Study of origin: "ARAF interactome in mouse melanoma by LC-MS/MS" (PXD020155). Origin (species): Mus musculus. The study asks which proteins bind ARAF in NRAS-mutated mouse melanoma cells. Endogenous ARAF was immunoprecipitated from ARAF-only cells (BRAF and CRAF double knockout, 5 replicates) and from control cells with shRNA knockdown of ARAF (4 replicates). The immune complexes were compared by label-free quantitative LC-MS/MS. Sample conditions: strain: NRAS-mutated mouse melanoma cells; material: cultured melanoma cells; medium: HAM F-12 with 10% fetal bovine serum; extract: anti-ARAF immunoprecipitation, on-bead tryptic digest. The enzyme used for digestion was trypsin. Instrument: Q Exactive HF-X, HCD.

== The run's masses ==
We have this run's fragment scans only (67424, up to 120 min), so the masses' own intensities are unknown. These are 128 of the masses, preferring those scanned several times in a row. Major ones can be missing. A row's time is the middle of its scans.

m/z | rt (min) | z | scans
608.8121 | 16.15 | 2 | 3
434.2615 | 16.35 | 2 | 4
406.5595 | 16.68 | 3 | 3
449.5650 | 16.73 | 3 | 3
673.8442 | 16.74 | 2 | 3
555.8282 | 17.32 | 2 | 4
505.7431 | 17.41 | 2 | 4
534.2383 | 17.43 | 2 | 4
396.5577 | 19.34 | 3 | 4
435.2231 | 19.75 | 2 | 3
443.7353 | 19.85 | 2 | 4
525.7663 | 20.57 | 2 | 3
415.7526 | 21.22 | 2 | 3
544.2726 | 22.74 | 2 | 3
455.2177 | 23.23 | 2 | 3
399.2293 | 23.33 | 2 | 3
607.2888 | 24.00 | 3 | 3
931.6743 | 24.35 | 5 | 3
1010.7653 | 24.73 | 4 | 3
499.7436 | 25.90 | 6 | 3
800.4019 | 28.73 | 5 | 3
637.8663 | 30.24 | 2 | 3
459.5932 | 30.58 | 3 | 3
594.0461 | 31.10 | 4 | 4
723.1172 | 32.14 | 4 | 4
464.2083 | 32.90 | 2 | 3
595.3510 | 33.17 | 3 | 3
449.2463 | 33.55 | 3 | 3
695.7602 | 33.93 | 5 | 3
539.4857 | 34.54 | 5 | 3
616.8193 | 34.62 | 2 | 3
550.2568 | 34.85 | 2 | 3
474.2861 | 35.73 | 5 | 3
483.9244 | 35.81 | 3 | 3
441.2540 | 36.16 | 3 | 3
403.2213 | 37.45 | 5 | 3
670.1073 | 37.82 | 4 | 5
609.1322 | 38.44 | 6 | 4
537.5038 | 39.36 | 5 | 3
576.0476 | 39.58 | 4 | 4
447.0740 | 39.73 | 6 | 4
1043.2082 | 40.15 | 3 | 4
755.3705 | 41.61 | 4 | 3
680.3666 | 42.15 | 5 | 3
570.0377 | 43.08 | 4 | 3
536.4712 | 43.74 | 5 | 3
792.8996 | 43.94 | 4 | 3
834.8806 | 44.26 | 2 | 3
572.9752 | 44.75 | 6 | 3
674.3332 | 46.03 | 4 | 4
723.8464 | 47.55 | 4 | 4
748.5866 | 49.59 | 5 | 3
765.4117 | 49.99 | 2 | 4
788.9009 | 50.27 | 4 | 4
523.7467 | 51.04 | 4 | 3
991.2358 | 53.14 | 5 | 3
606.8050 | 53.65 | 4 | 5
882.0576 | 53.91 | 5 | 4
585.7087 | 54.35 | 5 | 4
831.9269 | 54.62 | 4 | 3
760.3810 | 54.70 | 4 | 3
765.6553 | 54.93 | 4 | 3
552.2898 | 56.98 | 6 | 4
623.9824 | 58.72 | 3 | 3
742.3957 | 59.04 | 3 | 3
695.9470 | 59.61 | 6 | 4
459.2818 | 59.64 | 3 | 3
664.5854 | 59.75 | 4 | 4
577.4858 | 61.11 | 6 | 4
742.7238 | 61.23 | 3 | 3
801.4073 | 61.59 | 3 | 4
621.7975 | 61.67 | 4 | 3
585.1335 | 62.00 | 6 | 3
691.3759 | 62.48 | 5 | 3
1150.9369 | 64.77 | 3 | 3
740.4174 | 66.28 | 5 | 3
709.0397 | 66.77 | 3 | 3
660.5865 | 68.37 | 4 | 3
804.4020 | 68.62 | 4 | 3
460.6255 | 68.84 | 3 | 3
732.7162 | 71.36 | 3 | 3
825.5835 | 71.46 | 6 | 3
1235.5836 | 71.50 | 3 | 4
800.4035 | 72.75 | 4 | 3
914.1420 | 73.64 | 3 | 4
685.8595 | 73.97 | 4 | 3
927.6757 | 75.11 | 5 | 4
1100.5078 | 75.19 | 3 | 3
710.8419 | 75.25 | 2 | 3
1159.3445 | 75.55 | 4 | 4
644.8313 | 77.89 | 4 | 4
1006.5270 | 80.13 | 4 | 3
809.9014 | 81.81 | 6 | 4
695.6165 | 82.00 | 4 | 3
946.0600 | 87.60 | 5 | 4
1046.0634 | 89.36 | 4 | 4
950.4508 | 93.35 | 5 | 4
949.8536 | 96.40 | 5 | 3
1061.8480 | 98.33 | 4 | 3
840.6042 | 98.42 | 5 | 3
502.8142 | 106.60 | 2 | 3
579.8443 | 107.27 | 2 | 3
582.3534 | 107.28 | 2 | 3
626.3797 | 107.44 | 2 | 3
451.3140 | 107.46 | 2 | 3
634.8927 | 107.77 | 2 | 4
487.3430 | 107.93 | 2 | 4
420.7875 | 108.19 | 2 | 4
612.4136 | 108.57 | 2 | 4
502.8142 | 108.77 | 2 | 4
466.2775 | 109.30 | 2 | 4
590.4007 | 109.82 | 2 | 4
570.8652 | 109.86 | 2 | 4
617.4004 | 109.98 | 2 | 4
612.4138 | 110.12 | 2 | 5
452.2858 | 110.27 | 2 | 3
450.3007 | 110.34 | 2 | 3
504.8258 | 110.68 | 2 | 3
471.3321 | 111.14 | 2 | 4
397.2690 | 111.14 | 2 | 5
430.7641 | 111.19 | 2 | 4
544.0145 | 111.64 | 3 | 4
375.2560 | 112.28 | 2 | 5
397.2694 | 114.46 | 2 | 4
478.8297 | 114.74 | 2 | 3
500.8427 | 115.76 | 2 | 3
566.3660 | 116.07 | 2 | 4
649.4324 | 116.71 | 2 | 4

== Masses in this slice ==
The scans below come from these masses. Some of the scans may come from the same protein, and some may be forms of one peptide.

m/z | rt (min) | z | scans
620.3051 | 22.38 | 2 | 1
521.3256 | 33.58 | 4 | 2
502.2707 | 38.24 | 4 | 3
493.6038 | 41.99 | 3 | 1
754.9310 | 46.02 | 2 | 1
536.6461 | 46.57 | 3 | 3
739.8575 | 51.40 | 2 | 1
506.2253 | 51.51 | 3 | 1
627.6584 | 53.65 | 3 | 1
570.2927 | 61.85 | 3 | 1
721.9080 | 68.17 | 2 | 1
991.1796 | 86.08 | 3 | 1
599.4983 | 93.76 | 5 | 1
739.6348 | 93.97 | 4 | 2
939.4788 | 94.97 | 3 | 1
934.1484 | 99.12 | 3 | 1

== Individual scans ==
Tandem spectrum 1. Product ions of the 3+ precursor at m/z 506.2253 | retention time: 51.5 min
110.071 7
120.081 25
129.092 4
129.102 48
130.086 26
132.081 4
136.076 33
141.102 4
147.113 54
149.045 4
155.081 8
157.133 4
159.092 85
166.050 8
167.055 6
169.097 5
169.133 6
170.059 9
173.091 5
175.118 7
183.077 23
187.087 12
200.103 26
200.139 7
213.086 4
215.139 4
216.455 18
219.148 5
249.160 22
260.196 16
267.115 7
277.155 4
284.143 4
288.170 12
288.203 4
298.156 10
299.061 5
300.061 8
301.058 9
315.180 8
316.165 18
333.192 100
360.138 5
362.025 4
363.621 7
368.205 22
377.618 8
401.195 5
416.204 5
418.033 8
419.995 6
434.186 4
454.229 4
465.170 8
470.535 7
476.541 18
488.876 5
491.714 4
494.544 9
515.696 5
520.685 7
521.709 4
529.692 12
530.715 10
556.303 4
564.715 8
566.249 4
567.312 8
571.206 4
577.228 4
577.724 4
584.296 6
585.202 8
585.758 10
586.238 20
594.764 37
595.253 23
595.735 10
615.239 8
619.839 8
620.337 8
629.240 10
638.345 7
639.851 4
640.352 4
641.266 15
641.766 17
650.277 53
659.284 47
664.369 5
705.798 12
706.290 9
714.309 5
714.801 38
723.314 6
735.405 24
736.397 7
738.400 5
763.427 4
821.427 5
Candidate: AQEGGGSEVFQELK, carrying a calcium ion in place of two protons (+37.947 Da) at an undetermined site
Estimated probability: 0.90
Protein: Protein FAM98A (Fam98a, Q3TJZ6)
Peaks accounted for:
147.113  y1
260.196  y2
664.369  y5
763.427  y6
566.249  y10++
594.764  y11++
659.284  y12++
723.314  y13++
200.103  b2
129.102  y1-H2O
130.086  y1-NH3
585.758  y11-H2O++
650.277  y12-H2O++
714.309  y13-H2O++
714.801  y13-NH3++
183.077  b2-NH3
120.081  immonium F

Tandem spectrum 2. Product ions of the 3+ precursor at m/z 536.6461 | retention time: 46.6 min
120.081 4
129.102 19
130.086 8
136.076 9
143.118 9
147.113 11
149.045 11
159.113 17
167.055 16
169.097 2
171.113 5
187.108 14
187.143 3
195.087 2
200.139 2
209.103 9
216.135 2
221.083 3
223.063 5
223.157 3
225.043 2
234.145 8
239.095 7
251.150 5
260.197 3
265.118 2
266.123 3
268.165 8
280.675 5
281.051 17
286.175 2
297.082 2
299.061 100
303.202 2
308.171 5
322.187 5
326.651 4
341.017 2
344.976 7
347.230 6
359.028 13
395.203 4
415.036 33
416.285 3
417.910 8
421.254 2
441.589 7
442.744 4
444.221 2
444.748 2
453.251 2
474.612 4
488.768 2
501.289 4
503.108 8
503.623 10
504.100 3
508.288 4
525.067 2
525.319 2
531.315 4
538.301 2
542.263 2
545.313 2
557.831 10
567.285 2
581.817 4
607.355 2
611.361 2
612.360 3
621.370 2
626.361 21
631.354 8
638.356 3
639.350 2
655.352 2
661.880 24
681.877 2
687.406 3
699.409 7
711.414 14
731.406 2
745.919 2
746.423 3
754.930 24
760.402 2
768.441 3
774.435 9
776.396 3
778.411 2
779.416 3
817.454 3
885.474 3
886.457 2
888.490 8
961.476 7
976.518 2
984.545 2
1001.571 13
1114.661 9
Candidate: VSVAHLLAARQDLSK
Estimated probability: 0.99
Protein: Protein FAM98A (Fam98a, Q3TJZ6)
Peaks accounted for:
147.113  y1
234.145  y2
347.230  y3
817.454  y7
888.490  y8
444.748  y8++
1001.571  y9
501.289  y9++
1114.661  y10
557.831  y10++
626.361  y11++
661.880  y12++
441.589  y12+++
711.414  y13++
474.612  y13+++
754.930  y14++
503.623  y14+++
187.108  b2
286.175  b3
607.355  b6
631.354  b12++
731.406  b14++
129.102  y1-H2O
130.086  y1-NH3
216.135  y2-H2O
984.545  y9-NH3
745.919  y14-H2O++
169.097  b2-H2O
268.165  b3-H2O
159.113  a2
308.171  int(VAH)
322.187  int(AHL)
395.203  int(SVAH)
421.254  int(VAHL)
746.423  y14-H2O++ isotope
Looks chimeric with: GLQSGVDIGVK, charge 2, m/z 536.80; its peaks: b2 171.113, y3 303.202, y4 416.285, y5 531.315, y7 687.406, y8 774.435

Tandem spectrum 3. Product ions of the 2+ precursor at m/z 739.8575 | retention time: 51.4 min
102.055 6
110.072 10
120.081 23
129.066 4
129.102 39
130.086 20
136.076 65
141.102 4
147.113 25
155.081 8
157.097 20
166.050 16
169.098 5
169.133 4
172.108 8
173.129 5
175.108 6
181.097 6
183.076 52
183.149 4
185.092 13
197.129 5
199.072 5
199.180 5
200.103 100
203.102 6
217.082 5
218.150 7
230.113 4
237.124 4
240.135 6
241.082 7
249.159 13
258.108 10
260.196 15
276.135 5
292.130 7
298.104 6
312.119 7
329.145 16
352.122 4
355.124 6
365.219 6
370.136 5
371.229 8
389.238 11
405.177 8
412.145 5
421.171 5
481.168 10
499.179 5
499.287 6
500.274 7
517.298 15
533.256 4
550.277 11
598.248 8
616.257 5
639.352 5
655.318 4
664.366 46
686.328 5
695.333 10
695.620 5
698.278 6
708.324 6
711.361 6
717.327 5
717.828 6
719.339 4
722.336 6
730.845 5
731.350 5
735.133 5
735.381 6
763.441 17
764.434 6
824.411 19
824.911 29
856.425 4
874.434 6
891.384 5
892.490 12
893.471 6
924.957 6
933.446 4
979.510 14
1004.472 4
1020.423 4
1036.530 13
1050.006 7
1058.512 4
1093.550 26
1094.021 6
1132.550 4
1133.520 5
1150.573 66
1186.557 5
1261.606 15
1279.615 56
Relative to scan 1, this peptide measures about 37.95 Da lighter. The peaks in common include scan 1's b2, y1, y2, y5 and y6.
Candidate: AQEGGGSEVFQELK
Estimated probability: 0.99
Protein: Protein FAM98A (Fam98a, Q3TJZ6)
Peaks accounted for:
147.113  y1
260.196  y2
389.238  y3
517.298  y4
664.366  y5
763.441  y6
979.510  y8
1036.530  y9
1093.550  y10
1150.573  y11
1279.615  y12
200.103  b2
329.145  b3
129.102  y1-H2O
130.086  y1-NH3
371.229  y3-H2O
499.287  y4-H2O
500.274  y4-NH3
1261.606  y12-H2O
695.333  y13-H2O++
183.076  b2-NH3
312.119  b3-NH3
698.278  b8-H2O
172.108  a2
731.350  p-NH3++
199.072  int(SE-H2O)
217.082  int(SE)
230.113  int(QE-CO)
258.108  int(QE)
276.135  int(FQ)
405.177  int(FQE)
102.055  immonium E
120.081  immonium F

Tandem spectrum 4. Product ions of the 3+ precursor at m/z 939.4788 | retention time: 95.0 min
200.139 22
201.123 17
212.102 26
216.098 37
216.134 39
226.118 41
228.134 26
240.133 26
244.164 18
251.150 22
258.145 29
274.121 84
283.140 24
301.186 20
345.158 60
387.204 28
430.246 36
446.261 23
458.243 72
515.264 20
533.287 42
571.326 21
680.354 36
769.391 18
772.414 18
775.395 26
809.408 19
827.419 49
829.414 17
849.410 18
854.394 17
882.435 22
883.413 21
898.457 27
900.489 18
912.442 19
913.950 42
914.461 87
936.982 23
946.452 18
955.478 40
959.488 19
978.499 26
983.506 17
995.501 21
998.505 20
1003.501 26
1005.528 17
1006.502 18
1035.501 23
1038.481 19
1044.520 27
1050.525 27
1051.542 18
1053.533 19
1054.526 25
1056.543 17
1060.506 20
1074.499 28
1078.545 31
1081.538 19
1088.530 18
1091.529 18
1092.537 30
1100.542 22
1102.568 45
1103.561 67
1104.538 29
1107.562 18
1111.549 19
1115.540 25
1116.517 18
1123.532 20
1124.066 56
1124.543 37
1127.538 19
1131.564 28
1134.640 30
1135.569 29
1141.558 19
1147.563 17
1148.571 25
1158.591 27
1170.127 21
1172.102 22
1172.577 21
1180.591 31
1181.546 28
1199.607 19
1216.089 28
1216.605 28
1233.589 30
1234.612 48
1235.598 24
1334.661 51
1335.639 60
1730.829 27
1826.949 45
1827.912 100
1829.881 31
Candidate: GICIALGM[Oxidation]SKPPANITMFQFFSGIEK
Estimated probability: 0.99
Protein: Protein FAM98A (Fam98a, Q3TJZ6)
Peaks accounted for:
446.261  y4
533.287  y5
680.354  y6
827.419  y7
955.478  y8
1102.568  y9
1233.589  y10
1334.661  y11
1826.949  y16
913.950  y16++
1123.532  y20++
274.121  b3
387.204  b4
458.243  b5
571.326  b6
775.395  b8
995.501  b19++
1335.639  b25++
258.145  y2-H2O
809.408  y7-H2O
849.410  b17-NH3++
1060.506  b20-NH3++
430.246  a5
283.140  int(PAN)

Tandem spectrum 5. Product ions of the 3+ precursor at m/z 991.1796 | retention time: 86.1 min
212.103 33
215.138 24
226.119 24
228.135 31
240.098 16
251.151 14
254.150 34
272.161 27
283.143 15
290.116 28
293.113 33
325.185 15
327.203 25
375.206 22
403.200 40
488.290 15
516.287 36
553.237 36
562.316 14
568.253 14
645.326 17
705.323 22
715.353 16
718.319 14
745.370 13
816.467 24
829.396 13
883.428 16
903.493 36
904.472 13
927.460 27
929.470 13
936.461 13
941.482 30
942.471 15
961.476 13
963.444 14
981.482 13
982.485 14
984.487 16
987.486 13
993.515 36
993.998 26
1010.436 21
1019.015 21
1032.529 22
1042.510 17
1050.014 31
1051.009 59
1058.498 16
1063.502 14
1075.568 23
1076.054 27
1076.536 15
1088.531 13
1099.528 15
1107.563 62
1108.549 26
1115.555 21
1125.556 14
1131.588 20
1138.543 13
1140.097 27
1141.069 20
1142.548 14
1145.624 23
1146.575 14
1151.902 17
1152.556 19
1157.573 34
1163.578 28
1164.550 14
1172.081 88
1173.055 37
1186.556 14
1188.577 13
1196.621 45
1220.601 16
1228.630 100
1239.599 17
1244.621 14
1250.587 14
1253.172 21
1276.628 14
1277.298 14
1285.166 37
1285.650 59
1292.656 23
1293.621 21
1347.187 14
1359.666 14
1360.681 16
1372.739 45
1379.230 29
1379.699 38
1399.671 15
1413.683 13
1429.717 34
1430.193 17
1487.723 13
Candidate: ITGMLLEIDNSELLHM[Oxidation]LESPESLRSK
Estimated probability: 0.99
Protein: Polyadenylate-binding protein 1 (Pabpc1, P29341)
Peaks accounted for:
816.467  y7
903.493  y8
1032.529  y9
1145.624  y10
1292.656  y11
715.353  y12++
993.515  y17++
1051.009  y18++
1107.563  y19++
1172.081  y20++
1228.630  y21++
1285.166  y22++
215.138  b2
272.161  b3
403.200  b4
516.287  b5
1429.717  b13
927.460  y16-H2O++
984.487  y17-H2O++
1019.015  y18-CH4SO++
1042.510  y18-NH3++
1075.568  y19-CH4SO++
1163.578  y20-NH3++
1196.621  y21-CH4SO++
1253.172  y22-CH4SO++
1276.628  y22-NH3++
254.150  b3-H2O
961.476  b17-H2O++
1360.681  b24-H2O++
375.206  a4
488.290  a5
290.116  int(TGM)

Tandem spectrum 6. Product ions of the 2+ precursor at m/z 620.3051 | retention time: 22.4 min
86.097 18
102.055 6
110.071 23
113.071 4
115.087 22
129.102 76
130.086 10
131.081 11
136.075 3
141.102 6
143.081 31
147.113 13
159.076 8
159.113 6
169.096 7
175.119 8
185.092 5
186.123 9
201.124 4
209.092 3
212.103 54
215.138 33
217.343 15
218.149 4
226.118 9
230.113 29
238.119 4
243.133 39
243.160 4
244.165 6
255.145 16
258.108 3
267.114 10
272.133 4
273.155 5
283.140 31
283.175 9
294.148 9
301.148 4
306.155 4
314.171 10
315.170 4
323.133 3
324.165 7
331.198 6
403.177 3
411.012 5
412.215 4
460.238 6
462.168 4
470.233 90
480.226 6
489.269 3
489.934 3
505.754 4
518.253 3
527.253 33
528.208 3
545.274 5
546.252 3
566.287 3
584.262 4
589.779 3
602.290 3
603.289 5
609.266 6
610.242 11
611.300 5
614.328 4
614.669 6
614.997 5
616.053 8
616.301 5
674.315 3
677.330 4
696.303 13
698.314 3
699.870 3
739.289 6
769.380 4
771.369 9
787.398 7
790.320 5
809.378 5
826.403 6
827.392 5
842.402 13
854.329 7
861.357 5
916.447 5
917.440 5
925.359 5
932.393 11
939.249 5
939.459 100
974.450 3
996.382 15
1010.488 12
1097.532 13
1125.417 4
Candidate: TGAAPEWPGPEK
Estimated probability: 0.45
Alternatives: other (confidence 0.55)
Peaks accounted for:
147.113  y1
842.402  y7
939.459  y8
470.233  y8++
1010.488  y9
505.754  y9++
159.076  b2
230.113  b3
301.148  b4
527.253  b6
129.102  y1-H2O
130.086  y1-NH3
412.215  y4-H2O
212.103  b3-H2O
283.140  b4-H2O
131.081  a2
273.155  a4
611.300  p-H2O++
102.055  immonium E

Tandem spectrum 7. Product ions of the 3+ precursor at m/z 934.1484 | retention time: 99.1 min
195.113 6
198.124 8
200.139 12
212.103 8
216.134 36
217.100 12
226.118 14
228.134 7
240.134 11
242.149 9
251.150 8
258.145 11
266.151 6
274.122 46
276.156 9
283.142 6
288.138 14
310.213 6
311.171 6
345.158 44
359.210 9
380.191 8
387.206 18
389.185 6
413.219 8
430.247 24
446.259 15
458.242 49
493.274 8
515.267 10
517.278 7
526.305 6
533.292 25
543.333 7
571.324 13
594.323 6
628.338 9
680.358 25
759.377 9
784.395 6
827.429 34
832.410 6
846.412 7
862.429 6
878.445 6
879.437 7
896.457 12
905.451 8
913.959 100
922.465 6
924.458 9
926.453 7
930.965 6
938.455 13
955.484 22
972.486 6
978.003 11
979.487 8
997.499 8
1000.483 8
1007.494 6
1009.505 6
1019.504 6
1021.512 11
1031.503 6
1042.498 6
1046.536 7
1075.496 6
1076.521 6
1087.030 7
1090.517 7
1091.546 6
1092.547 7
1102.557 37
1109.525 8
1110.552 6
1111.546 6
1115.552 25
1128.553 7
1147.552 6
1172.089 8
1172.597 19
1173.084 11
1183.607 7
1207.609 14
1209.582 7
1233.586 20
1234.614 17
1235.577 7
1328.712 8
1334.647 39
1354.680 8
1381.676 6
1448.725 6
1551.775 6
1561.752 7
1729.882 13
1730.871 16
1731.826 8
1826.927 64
Against scan 4, the neutral mass is about 15.99 Da lighter. Recurring here: that scan's y6, y7, y8, y9, y10, y11, y16 and y16++. Shifted by that mass, divided by the ion's charge: scan 4's y20++ to 1115.552.
Candidate: GICIALGMSKPPANITMFQFFSGIEK
Estimated probability: 0.99
Protein: Protein FAM98A (Fam98a, Q3TJZ6)
Peaks accounted for:
276.156  y2
446.259  y4
533.292  y5
680.358  y6
827.429  y7
955.484  y8
1102.557  y9
1233.586  y10
1334.647  y11
1561.752  y13
1729.882  y15
1826.927  y16
913.959  y16++
978.003  y17++
1021.512  y18++
1087.030  y19++
1115.552  y20++
1172.089  y21++
1207.609  y22++
274.122  b3
387.206  b4
458.242  b5
571.324  b6
628.338  b7
759.377  b8
846.412  b9
258.145  y2-H2O
938.455  y8-NH3
905.451  y16-NH3++
359.210  a4
430.247  a5
543.333  a6
195.113  int(PP)
198.124  int(SK-H2O)
200.139  int(NI-CO)
216.134  int(SK)
217.100  int(IC)
228.134  int(NI)
242.149  int(ALG)
266.151  int(PPA)
283.142  int(PAN)
288.138  int(CIA)
380.191  int(PPAN)
389.185  int(LGMS)
493.274  int(PPANI)
594.323  int(PPANIT)
1172.597  y21++ isotope
1730.871  y15 isotope

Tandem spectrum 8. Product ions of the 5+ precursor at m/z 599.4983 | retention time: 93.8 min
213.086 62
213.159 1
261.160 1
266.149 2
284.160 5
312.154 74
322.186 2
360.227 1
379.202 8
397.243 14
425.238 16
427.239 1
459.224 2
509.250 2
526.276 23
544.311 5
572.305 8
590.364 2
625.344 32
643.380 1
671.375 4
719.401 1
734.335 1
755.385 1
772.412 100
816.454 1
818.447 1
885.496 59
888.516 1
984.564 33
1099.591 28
Candidate: ITGMLLEIDNSELLHMLESPESLRSK, carrying a calcium ion in place of two protons (+37.947 Da) at an undetermined site
Estimated probability: 0.40
Alternatives: other (confidence 0.60)
Protein: Polyadenylate-binding protein 1 (Pabpc1, P29341), if the peptide is right
Peaks accounted for:
590.364  y5
719.401  y6
816.454  y7
885.496  y8-H2O
755.385  y13-NH3++

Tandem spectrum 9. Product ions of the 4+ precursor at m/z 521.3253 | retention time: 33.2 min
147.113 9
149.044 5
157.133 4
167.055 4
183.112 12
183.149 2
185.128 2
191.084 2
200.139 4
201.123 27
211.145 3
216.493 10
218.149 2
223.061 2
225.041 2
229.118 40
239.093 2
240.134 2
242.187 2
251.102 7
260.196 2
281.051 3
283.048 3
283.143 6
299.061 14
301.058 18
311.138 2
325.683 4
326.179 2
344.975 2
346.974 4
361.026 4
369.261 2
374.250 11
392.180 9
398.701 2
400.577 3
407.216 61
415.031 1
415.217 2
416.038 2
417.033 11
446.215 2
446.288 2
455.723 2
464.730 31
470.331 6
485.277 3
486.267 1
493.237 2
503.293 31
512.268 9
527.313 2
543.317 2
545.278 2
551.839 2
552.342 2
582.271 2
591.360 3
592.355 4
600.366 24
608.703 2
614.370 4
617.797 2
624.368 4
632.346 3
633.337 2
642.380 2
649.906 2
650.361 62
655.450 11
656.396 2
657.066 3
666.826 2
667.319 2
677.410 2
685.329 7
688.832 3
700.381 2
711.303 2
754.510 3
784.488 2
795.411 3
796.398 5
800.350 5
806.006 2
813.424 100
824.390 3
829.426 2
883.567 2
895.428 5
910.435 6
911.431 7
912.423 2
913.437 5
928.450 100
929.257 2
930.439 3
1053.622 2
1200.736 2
Candidate: LKETLAKVPPNHVGKPLLK
Estimated probability: 0.90
Protein: Protein FAM98A (Fam98a, Q3TJZ6)
Peaks accounted for:
147.113  y1
260.196  y2
470.331  y4
655.450  y6
754.510  y7
446.288  y8++
551.839  y10++
600.366  y11++
400.577  y11+++
649.906  y12++
806.006  y15++
614.370  y17+++
657.066  y18+++
242.187  b2
656.396  b6
784.488  b7
883.567  b8
543.317  y10-NH3++
552.342  y10++ isotope
Looks chimeric with: IDYFERAK, charge 2, m/z 521.27; its peaks: y2 218.149, b2 229.118, y3 374.250, b3 392.180, y4 503.293, y5 650.361, y6 813.424, b6 824.390, b7 895.428, y7 928.450

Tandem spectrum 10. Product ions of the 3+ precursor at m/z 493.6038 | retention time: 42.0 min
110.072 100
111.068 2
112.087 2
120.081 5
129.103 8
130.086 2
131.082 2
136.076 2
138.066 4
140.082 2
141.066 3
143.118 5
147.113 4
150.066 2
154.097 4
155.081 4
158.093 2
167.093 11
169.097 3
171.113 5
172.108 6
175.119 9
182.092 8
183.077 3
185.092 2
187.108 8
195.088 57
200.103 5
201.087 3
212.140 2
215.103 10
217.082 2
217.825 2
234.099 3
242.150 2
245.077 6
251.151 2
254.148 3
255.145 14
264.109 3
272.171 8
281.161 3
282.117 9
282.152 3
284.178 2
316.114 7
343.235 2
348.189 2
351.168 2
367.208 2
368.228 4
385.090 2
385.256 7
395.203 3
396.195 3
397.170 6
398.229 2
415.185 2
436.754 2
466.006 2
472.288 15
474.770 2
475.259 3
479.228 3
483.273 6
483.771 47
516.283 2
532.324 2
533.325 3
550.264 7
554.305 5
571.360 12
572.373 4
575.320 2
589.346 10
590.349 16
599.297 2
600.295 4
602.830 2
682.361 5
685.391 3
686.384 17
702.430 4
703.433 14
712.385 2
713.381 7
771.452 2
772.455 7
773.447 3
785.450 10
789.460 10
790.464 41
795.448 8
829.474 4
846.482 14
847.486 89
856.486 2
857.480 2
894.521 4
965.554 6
Candidate: VDEAVAVLQAHQAK
Estimated probability: 0.99
Protein: Polyadenylate-binding protein 1 (Pabpc1, P29341)
Peaks accounted for:
147.113  y1
483.273  y4
554.305  y5
682.361  y6
795.448  y7
398.229  y7++
894.521  y8
965.554  y9
215.103  b2
415.185  b4
129.103  y1-H2O
130.086  y1-NH3
474.770  y9-NH3++
397.170  b4-H2O
187.108  a2
242.150  int(AVA)
316.114  int(DEA)
110.072  immonium H
Looks chimeric with: HGSLGFLPR, charge 2, m/z 492.27; its peaks: y1 175.119, b2 195.088, y2 272.171, y3 385.256, b4 395.203, y4 532.324, y5 589.346, b6 599.297, y6 702.430, y7 789.460, y8 846.482

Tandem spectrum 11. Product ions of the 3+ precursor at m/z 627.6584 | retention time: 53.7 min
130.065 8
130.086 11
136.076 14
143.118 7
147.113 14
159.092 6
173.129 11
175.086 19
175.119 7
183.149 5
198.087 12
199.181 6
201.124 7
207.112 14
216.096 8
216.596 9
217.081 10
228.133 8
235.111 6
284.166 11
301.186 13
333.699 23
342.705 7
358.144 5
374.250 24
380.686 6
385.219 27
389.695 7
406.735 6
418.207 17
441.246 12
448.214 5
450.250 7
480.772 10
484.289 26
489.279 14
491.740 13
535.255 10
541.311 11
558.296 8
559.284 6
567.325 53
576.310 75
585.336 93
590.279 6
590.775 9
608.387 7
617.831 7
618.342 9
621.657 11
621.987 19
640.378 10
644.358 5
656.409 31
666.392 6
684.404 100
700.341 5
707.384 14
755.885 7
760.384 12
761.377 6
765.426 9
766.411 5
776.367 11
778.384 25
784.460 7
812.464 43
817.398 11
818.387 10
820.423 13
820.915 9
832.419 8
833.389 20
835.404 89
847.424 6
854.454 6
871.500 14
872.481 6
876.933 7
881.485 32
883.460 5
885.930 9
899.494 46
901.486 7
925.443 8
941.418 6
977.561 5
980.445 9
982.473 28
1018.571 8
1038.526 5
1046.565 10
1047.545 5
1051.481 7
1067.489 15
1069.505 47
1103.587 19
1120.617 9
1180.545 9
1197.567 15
Candidate: RLDVTVQSFGW[Oxidation]SDRAK
Estimated probability: 0.90
Protein: Protein FAM98A (Fam98a, Q3TJZ6) (or a close relative)
Peaks accounted for:
147.113  y1
374.250  y3
489.279  y4
576.310  y5
778.384  y6
389.695  y6++
835.404  y7
418.207  y7++
982.473  y8
491.740  y8++
1069.505  y9
535.255  y9++
1197.567  y10
385.219  b3
484.289  b4
585.336  b5
684.404  b6
342.705  b6++
812.464  b7
406.735  b7++
899.494  b8
450.250  b8++
1046.565  b9
1103.587  b10
832.419  b14++
130.086  y1-NH3
201.124  y2-NH3
558.296  y5-H2O
559.284  y5-NH3
380.686  y6-H2O++
817.398  y7-H2O
818.387  y7-NH3
1180.545  y10-NH3
590.279  y10-H2O++
590.775  y10-NH3++
567.325  b5-H2O
284.166  b5-H2O++
666.392  b6-H2O
333.699  b6-H2O++
881.485  b8-H2O
441.246  b8-H2O++
656.409  a6
871.500  a8
1018.571  a9
621.657  p-H2O+++
621.987  p-NH3+++
198.087  int(QS-H2O)
216.096  int(QS)
228.133  int(VQ)
159.092  immonium W

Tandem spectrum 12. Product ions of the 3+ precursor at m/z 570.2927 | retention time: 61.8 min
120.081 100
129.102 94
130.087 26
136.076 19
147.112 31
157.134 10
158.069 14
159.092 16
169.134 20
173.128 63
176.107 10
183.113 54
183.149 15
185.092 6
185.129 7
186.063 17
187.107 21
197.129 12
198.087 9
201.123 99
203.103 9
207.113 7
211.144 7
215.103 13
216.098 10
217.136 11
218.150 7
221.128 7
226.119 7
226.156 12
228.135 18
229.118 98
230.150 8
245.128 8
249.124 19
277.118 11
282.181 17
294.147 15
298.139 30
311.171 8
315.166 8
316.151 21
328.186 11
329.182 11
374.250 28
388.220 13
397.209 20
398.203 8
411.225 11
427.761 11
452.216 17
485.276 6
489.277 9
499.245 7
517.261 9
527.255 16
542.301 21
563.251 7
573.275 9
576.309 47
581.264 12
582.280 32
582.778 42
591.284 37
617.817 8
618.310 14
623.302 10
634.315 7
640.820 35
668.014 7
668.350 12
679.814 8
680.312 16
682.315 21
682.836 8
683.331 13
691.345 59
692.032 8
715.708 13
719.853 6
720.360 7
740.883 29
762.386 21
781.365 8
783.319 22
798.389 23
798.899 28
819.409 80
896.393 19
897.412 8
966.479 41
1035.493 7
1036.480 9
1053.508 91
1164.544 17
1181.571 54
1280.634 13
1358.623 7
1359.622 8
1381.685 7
Against scan 11, the neutral mass is about 172.10 Da lighter. The peaks in common include that scan's y1, y3, y4 and y5.
Candidate: LDVTVQSFGWSDRAK
Estimated probability: 0.99
Protein: Protein FAM98A (Fam98a, Q3TJZ6) (or a close relative)
Peaks accounted for:
147.112  y1
218.150  y2
374.250  y3
489.277  y4
576.309  y5
762.386  y6
819.409  y7
966.479  y8
1053.508  y9
527.255  y9++
1181.571  y10
591.284  y10++
1280.634  y11
640.820  y11++
1381.685  y12
691.345  y12++
740.883  y13++
798.389  y14++
229.118  b2
328.186  b3
129.102  y1-H2O
130.087  y1-NH3
1035.493  y9-H2O
1036.480  y9-NH3
1164.544  y10-NH3
582.280  y10-H2O++
582.778  y10-NH3++
682.836  y12-NH3++
411.225  b4-H2O
201.123  a2
187.107  int(DV-CO)
198.087  int(QS-H2O)
215.103  int(DV)
216.098  int(QS)
228.135  int(VQ)
298.139  int(DVT-H2O)
311.171  int(TVQ-H2O)
315.166  int(VQS)
316.151  int(DVT)
329.182  int(TVQ)
120.081  immonium F
159.092  immonium W
683.331  y12-NH3++ isotope

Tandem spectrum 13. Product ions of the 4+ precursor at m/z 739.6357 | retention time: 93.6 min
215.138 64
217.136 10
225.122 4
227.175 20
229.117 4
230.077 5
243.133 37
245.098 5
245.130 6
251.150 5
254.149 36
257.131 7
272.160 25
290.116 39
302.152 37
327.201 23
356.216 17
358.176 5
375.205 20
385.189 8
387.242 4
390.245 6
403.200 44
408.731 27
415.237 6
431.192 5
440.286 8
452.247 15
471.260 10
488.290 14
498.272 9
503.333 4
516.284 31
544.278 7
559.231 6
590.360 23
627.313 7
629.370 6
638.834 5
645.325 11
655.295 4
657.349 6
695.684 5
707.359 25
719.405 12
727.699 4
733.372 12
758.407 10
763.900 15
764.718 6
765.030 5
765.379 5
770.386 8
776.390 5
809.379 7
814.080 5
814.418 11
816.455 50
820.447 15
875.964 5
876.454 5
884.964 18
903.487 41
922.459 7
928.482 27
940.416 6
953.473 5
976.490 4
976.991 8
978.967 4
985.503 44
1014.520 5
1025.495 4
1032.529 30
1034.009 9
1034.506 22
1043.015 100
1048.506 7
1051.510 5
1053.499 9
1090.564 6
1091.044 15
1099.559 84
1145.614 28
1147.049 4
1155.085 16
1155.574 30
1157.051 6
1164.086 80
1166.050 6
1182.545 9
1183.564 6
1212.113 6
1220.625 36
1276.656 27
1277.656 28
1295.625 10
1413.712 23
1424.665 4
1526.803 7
Relative to scan 5, this peptide measures about 16.00 Da lighter. Recurring here: that scan's b2, b3, b4, b5, y7, y8, y9 and y10. Moved by the same mass, divided by the ion's charge: scan 5's y11 to 1276.656, y12++ to 707.359, y17++ to 985.503, y18++ to 1043.015, y19++ to 1099.559.
Candidate: ITGMLLEIDNSELLHMLESPESLRSK
Estimated probability: 0.99
Protein: Polyadenylate-binding protein 1 (Pabpc1, P29341)
Peaks accounted for:
390.245  y3
503.333  y4
590.360  y5
719.405  y6
816.455  y7
408.731  y7++
903.487  y8
452.247  y8++
1032.529  y9
1145.614  y10
1276.656  y11
638.834  y11++
1413.712  y12
707.359  y12++
1526.803  y13
763.900  y13++
820.447  y14++
884.964  y15++
928.482  y16++
985.503  y17++
1043.015  y18++
695.684  y18+++
1099.559  y19++
733.372  y19+++
1164.086  y20++
776.390  y20+++
1220.625  y21++
814.080  y21+++
215.138  b2
272.160  b3
403.200  b4
516.284  b5
629.370  b6
758.407  b7
1014.520  y9-H2O
875.964  y15-H2O++
876.454  y15-NH3++
976.490  y17-H2O++
976.991  y17-NH3++
1034.009  y18-H2O++
1034.506  y18-NH3++
1091.044  y19-NH3++
1155.574  y20-NH3++
1212.113  y21-NH3++
254.149  b3-H2O
385.189  b4-H2O
498.272  b5-H2O
375.205  a4
488.290  a5
217.136  int(ML-CO)
225.122  int(LE-H2O)
227.175  int(LL)
229.117  int(ID)
230.077  int(DN)
243.133  int(LE)
245.130  int(ML)
251.150  int(LH)
290.116  int(TGM)
302.152  int(GML)
356.216  int(LLE)
415.237  int(GMLL)
814.418  y21+++ isotope
1277.656  y11 isotope

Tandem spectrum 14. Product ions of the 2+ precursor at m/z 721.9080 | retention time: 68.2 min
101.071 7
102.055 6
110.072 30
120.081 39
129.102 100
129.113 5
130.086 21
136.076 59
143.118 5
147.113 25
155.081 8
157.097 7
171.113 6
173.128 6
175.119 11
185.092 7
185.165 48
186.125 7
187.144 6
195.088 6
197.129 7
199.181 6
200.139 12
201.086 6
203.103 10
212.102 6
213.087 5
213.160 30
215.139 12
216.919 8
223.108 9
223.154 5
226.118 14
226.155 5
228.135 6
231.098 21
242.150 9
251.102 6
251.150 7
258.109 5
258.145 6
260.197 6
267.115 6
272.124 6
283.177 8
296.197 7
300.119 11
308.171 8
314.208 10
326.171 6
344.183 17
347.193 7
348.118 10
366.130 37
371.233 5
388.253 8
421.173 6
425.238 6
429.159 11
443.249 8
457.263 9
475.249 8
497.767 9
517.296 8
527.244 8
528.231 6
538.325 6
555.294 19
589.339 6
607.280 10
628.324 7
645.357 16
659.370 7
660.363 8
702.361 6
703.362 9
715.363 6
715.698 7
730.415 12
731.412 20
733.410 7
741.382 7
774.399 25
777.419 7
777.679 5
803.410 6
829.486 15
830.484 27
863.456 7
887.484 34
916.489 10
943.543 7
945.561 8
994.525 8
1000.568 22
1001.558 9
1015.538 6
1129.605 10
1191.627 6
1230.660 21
Candidate: VLTELLEQEQLK
Estimated probability: 0.75
Alternatives: other (confidence 0.25)
Peaks accounted for:
147.113  y1
260.197  y2
388.253  y3
517.296  y4
645.357  y5
774.399  y6
887.484  y7
1000.568  y8
1129.605  y9
1230.660  y10
213.160  b2
314.208  b3
443.249  b4
129.102  y1-H2O
130.086  y1-NH3
371.233  y3-NH3
628.324  y5-NH3
296.197  b3-H2O
425.238  b4-H2O
538.325  b5-H2O
185.165  a2
326.171  int(LTE-H2O)
344.183  int(LTE)
457.263  int(LTEL)
101.071  immonium Q
102.055  immonium E

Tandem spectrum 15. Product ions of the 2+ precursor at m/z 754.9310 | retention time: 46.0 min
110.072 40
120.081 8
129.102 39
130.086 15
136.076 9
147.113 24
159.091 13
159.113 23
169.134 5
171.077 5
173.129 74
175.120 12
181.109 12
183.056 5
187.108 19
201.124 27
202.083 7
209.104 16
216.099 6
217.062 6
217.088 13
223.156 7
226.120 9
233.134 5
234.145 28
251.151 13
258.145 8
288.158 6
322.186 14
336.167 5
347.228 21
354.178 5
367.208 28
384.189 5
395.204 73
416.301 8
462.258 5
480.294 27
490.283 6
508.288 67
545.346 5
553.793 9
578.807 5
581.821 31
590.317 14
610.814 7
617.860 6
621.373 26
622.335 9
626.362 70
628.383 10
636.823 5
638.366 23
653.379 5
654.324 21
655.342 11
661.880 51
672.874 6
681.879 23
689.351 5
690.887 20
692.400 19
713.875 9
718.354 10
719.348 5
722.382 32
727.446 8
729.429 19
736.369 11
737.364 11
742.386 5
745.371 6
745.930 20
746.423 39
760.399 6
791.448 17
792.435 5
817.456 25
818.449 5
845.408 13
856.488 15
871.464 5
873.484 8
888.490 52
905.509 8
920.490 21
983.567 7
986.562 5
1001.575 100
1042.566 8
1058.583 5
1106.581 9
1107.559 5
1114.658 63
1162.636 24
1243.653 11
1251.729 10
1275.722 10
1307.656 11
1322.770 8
Against scan 2, this peptide measures about 99.07 Da lighter. The peaks in common include that scan's y2, y3, y7, y8, y9, y10, y11++ and y12++. Moved by the same mass, divided by the ion's charge: that scan's b3 to 187.108 (b2 here), b6 to 508.288 (b5 here), b12++ to 581.821 (b11++ here), b14++ to 681.879 (b13++ here).
Candidate: SVAHLLAARQDLSK
Estimated probability: 0.99
Protein: Protein FAM98A (Fam98a, Q3TJZ6)
Peaks accounted for:
147.113  y1
234.145  y2
347.228  y3
462.258  y4
590.317  y5
746.423  y6
817.456  y7
888.490  y8
1001.575  y9
1114.658  y10
1251.729  y11
626.362  y11++
1322.770  y12
661.880  y12++
187.108  b2
258.145  b3
395.204  b4
508.288  b5
621.373  b6
1162.636  b11
581.821  b11++
1275.722  b12
638.366  b12++
681.879  b13++
129.102  y1-H2O
130.086  y1-NH3
871.464  y8-NH3
983.567  y9-H2O
490.283  b5-H2O
672.874  b13-H2O++
159.113  a2
367.208  a4
480.294  a5
745.930  p-H2O++
173.129  int(LS-CO)
181.109  int(AH-CO)
201.124  int(LS)
209.104  int(AH)
223.156  int(HL-CO)
251.151  int(HL)
322.186  int(AHL)
110.072  immonium H

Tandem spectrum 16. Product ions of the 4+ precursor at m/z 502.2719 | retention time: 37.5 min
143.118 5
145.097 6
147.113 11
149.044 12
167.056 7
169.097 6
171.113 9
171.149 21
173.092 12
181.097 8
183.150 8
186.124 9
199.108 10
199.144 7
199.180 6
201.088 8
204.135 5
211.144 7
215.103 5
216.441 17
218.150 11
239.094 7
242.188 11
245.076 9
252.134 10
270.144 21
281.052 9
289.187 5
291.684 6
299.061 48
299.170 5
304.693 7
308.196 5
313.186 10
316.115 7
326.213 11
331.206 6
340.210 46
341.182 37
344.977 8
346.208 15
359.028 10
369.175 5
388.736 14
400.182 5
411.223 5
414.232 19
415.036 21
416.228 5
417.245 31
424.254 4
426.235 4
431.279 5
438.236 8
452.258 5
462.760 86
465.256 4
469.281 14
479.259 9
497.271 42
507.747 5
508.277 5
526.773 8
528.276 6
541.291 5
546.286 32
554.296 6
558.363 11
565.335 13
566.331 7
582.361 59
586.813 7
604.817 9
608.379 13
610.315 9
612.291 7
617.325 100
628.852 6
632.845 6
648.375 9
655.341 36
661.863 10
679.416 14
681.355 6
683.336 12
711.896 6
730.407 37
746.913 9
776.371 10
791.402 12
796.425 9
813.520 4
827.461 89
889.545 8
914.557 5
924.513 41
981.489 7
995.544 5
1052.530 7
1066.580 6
Compared with scan 10, the neutral mass is about 527.27 Da heavier. Recurring here: scan 10's b2 and y1. Moved by the same mass, divided by the ion's charge: scan 10's y7++ to 661.863 (y12++ here).
Candidate: VDEAVAVLQAHQAKEAAQK
Estimated probability: 0.90
Protein: Polyadenylate-binding protein 1 (Pabpc1, P29341)
Peaks accounted for:
147.113  y1
346.208  y3
417.245  y4
546.286  y5
541.291  y10++
661.863  y12++
746.913  y14++
215.103  b2
554.296  b16+++
528.276  y5-H2O

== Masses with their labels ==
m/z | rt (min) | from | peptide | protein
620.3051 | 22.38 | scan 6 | TGAAPEWPGPEK (only a guess) | -
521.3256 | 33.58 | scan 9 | LKETLAKVPPNHVGKPLLK | Fam98a
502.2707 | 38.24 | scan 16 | VDEAVAVLQAHQAKEAAQK | Pabpc1
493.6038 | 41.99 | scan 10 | VDEAVAVLQAHQAK | Pabpc1
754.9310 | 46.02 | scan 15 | SVAHLLAARQDLSK | Fam98a
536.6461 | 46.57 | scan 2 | VSVAHLLAARQDLSK | Fam98a
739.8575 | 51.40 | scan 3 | AQEGGGSEVFQELK | Fam98a
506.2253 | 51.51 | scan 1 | AQEGGGSEVFQELK and a calcium ion in place of two protons (+37.947 Da), position not fixed by the fragments | Fam98a
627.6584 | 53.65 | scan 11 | RLDVTVQSFGW[Oxidation]SDRAK | Fam98a (or a close relative)
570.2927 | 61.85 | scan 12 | LDVTVQSFGWSDRAK | Fam98a (or a close relative)
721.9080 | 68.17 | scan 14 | VLTELLEQEQLK (uncertain) | -
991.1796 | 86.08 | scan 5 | ITGMLLEIDNSELLHM[Oxidation]LESPESLRSK | Pabpc1
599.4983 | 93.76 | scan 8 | ITGMLLEIDNSELLHMLESPESLRSK with a calcium ion in place of two protons (+37.947 Da); the site is not settled (only a guess) | Pabpc1, if the peptide is right
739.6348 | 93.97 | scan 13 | ITGMLLEIDNSELLHMLESPESLRSK | Pabpc1
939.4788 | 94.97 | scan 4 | GICIALGM[Oxidation]SKPPANITMFQFFSGIEK | Fam98a
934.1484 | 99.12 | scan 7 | GICIALGMSKPPANITMFQFFSGIEK | Fam98a

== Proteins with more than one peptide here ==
- Scans 1, 2, 3, 4, 7, 9, 11, 12 and 15: 7 peptides of Protein FAM98A (Fam98a, Q3TJZ6). These scans cover residues 134-173, 175-193, 225-240 and 263-277 of its 515 residues. 2 of the peptides could also come from a close relative.
- Scans 5, 10, 13 and 16: 3 peptides of Polyadenylate-binding protein 1 (Pabpc1, P29341). These scans cover residues 581-625 of its 636 residues. Scan 8 may belong here too.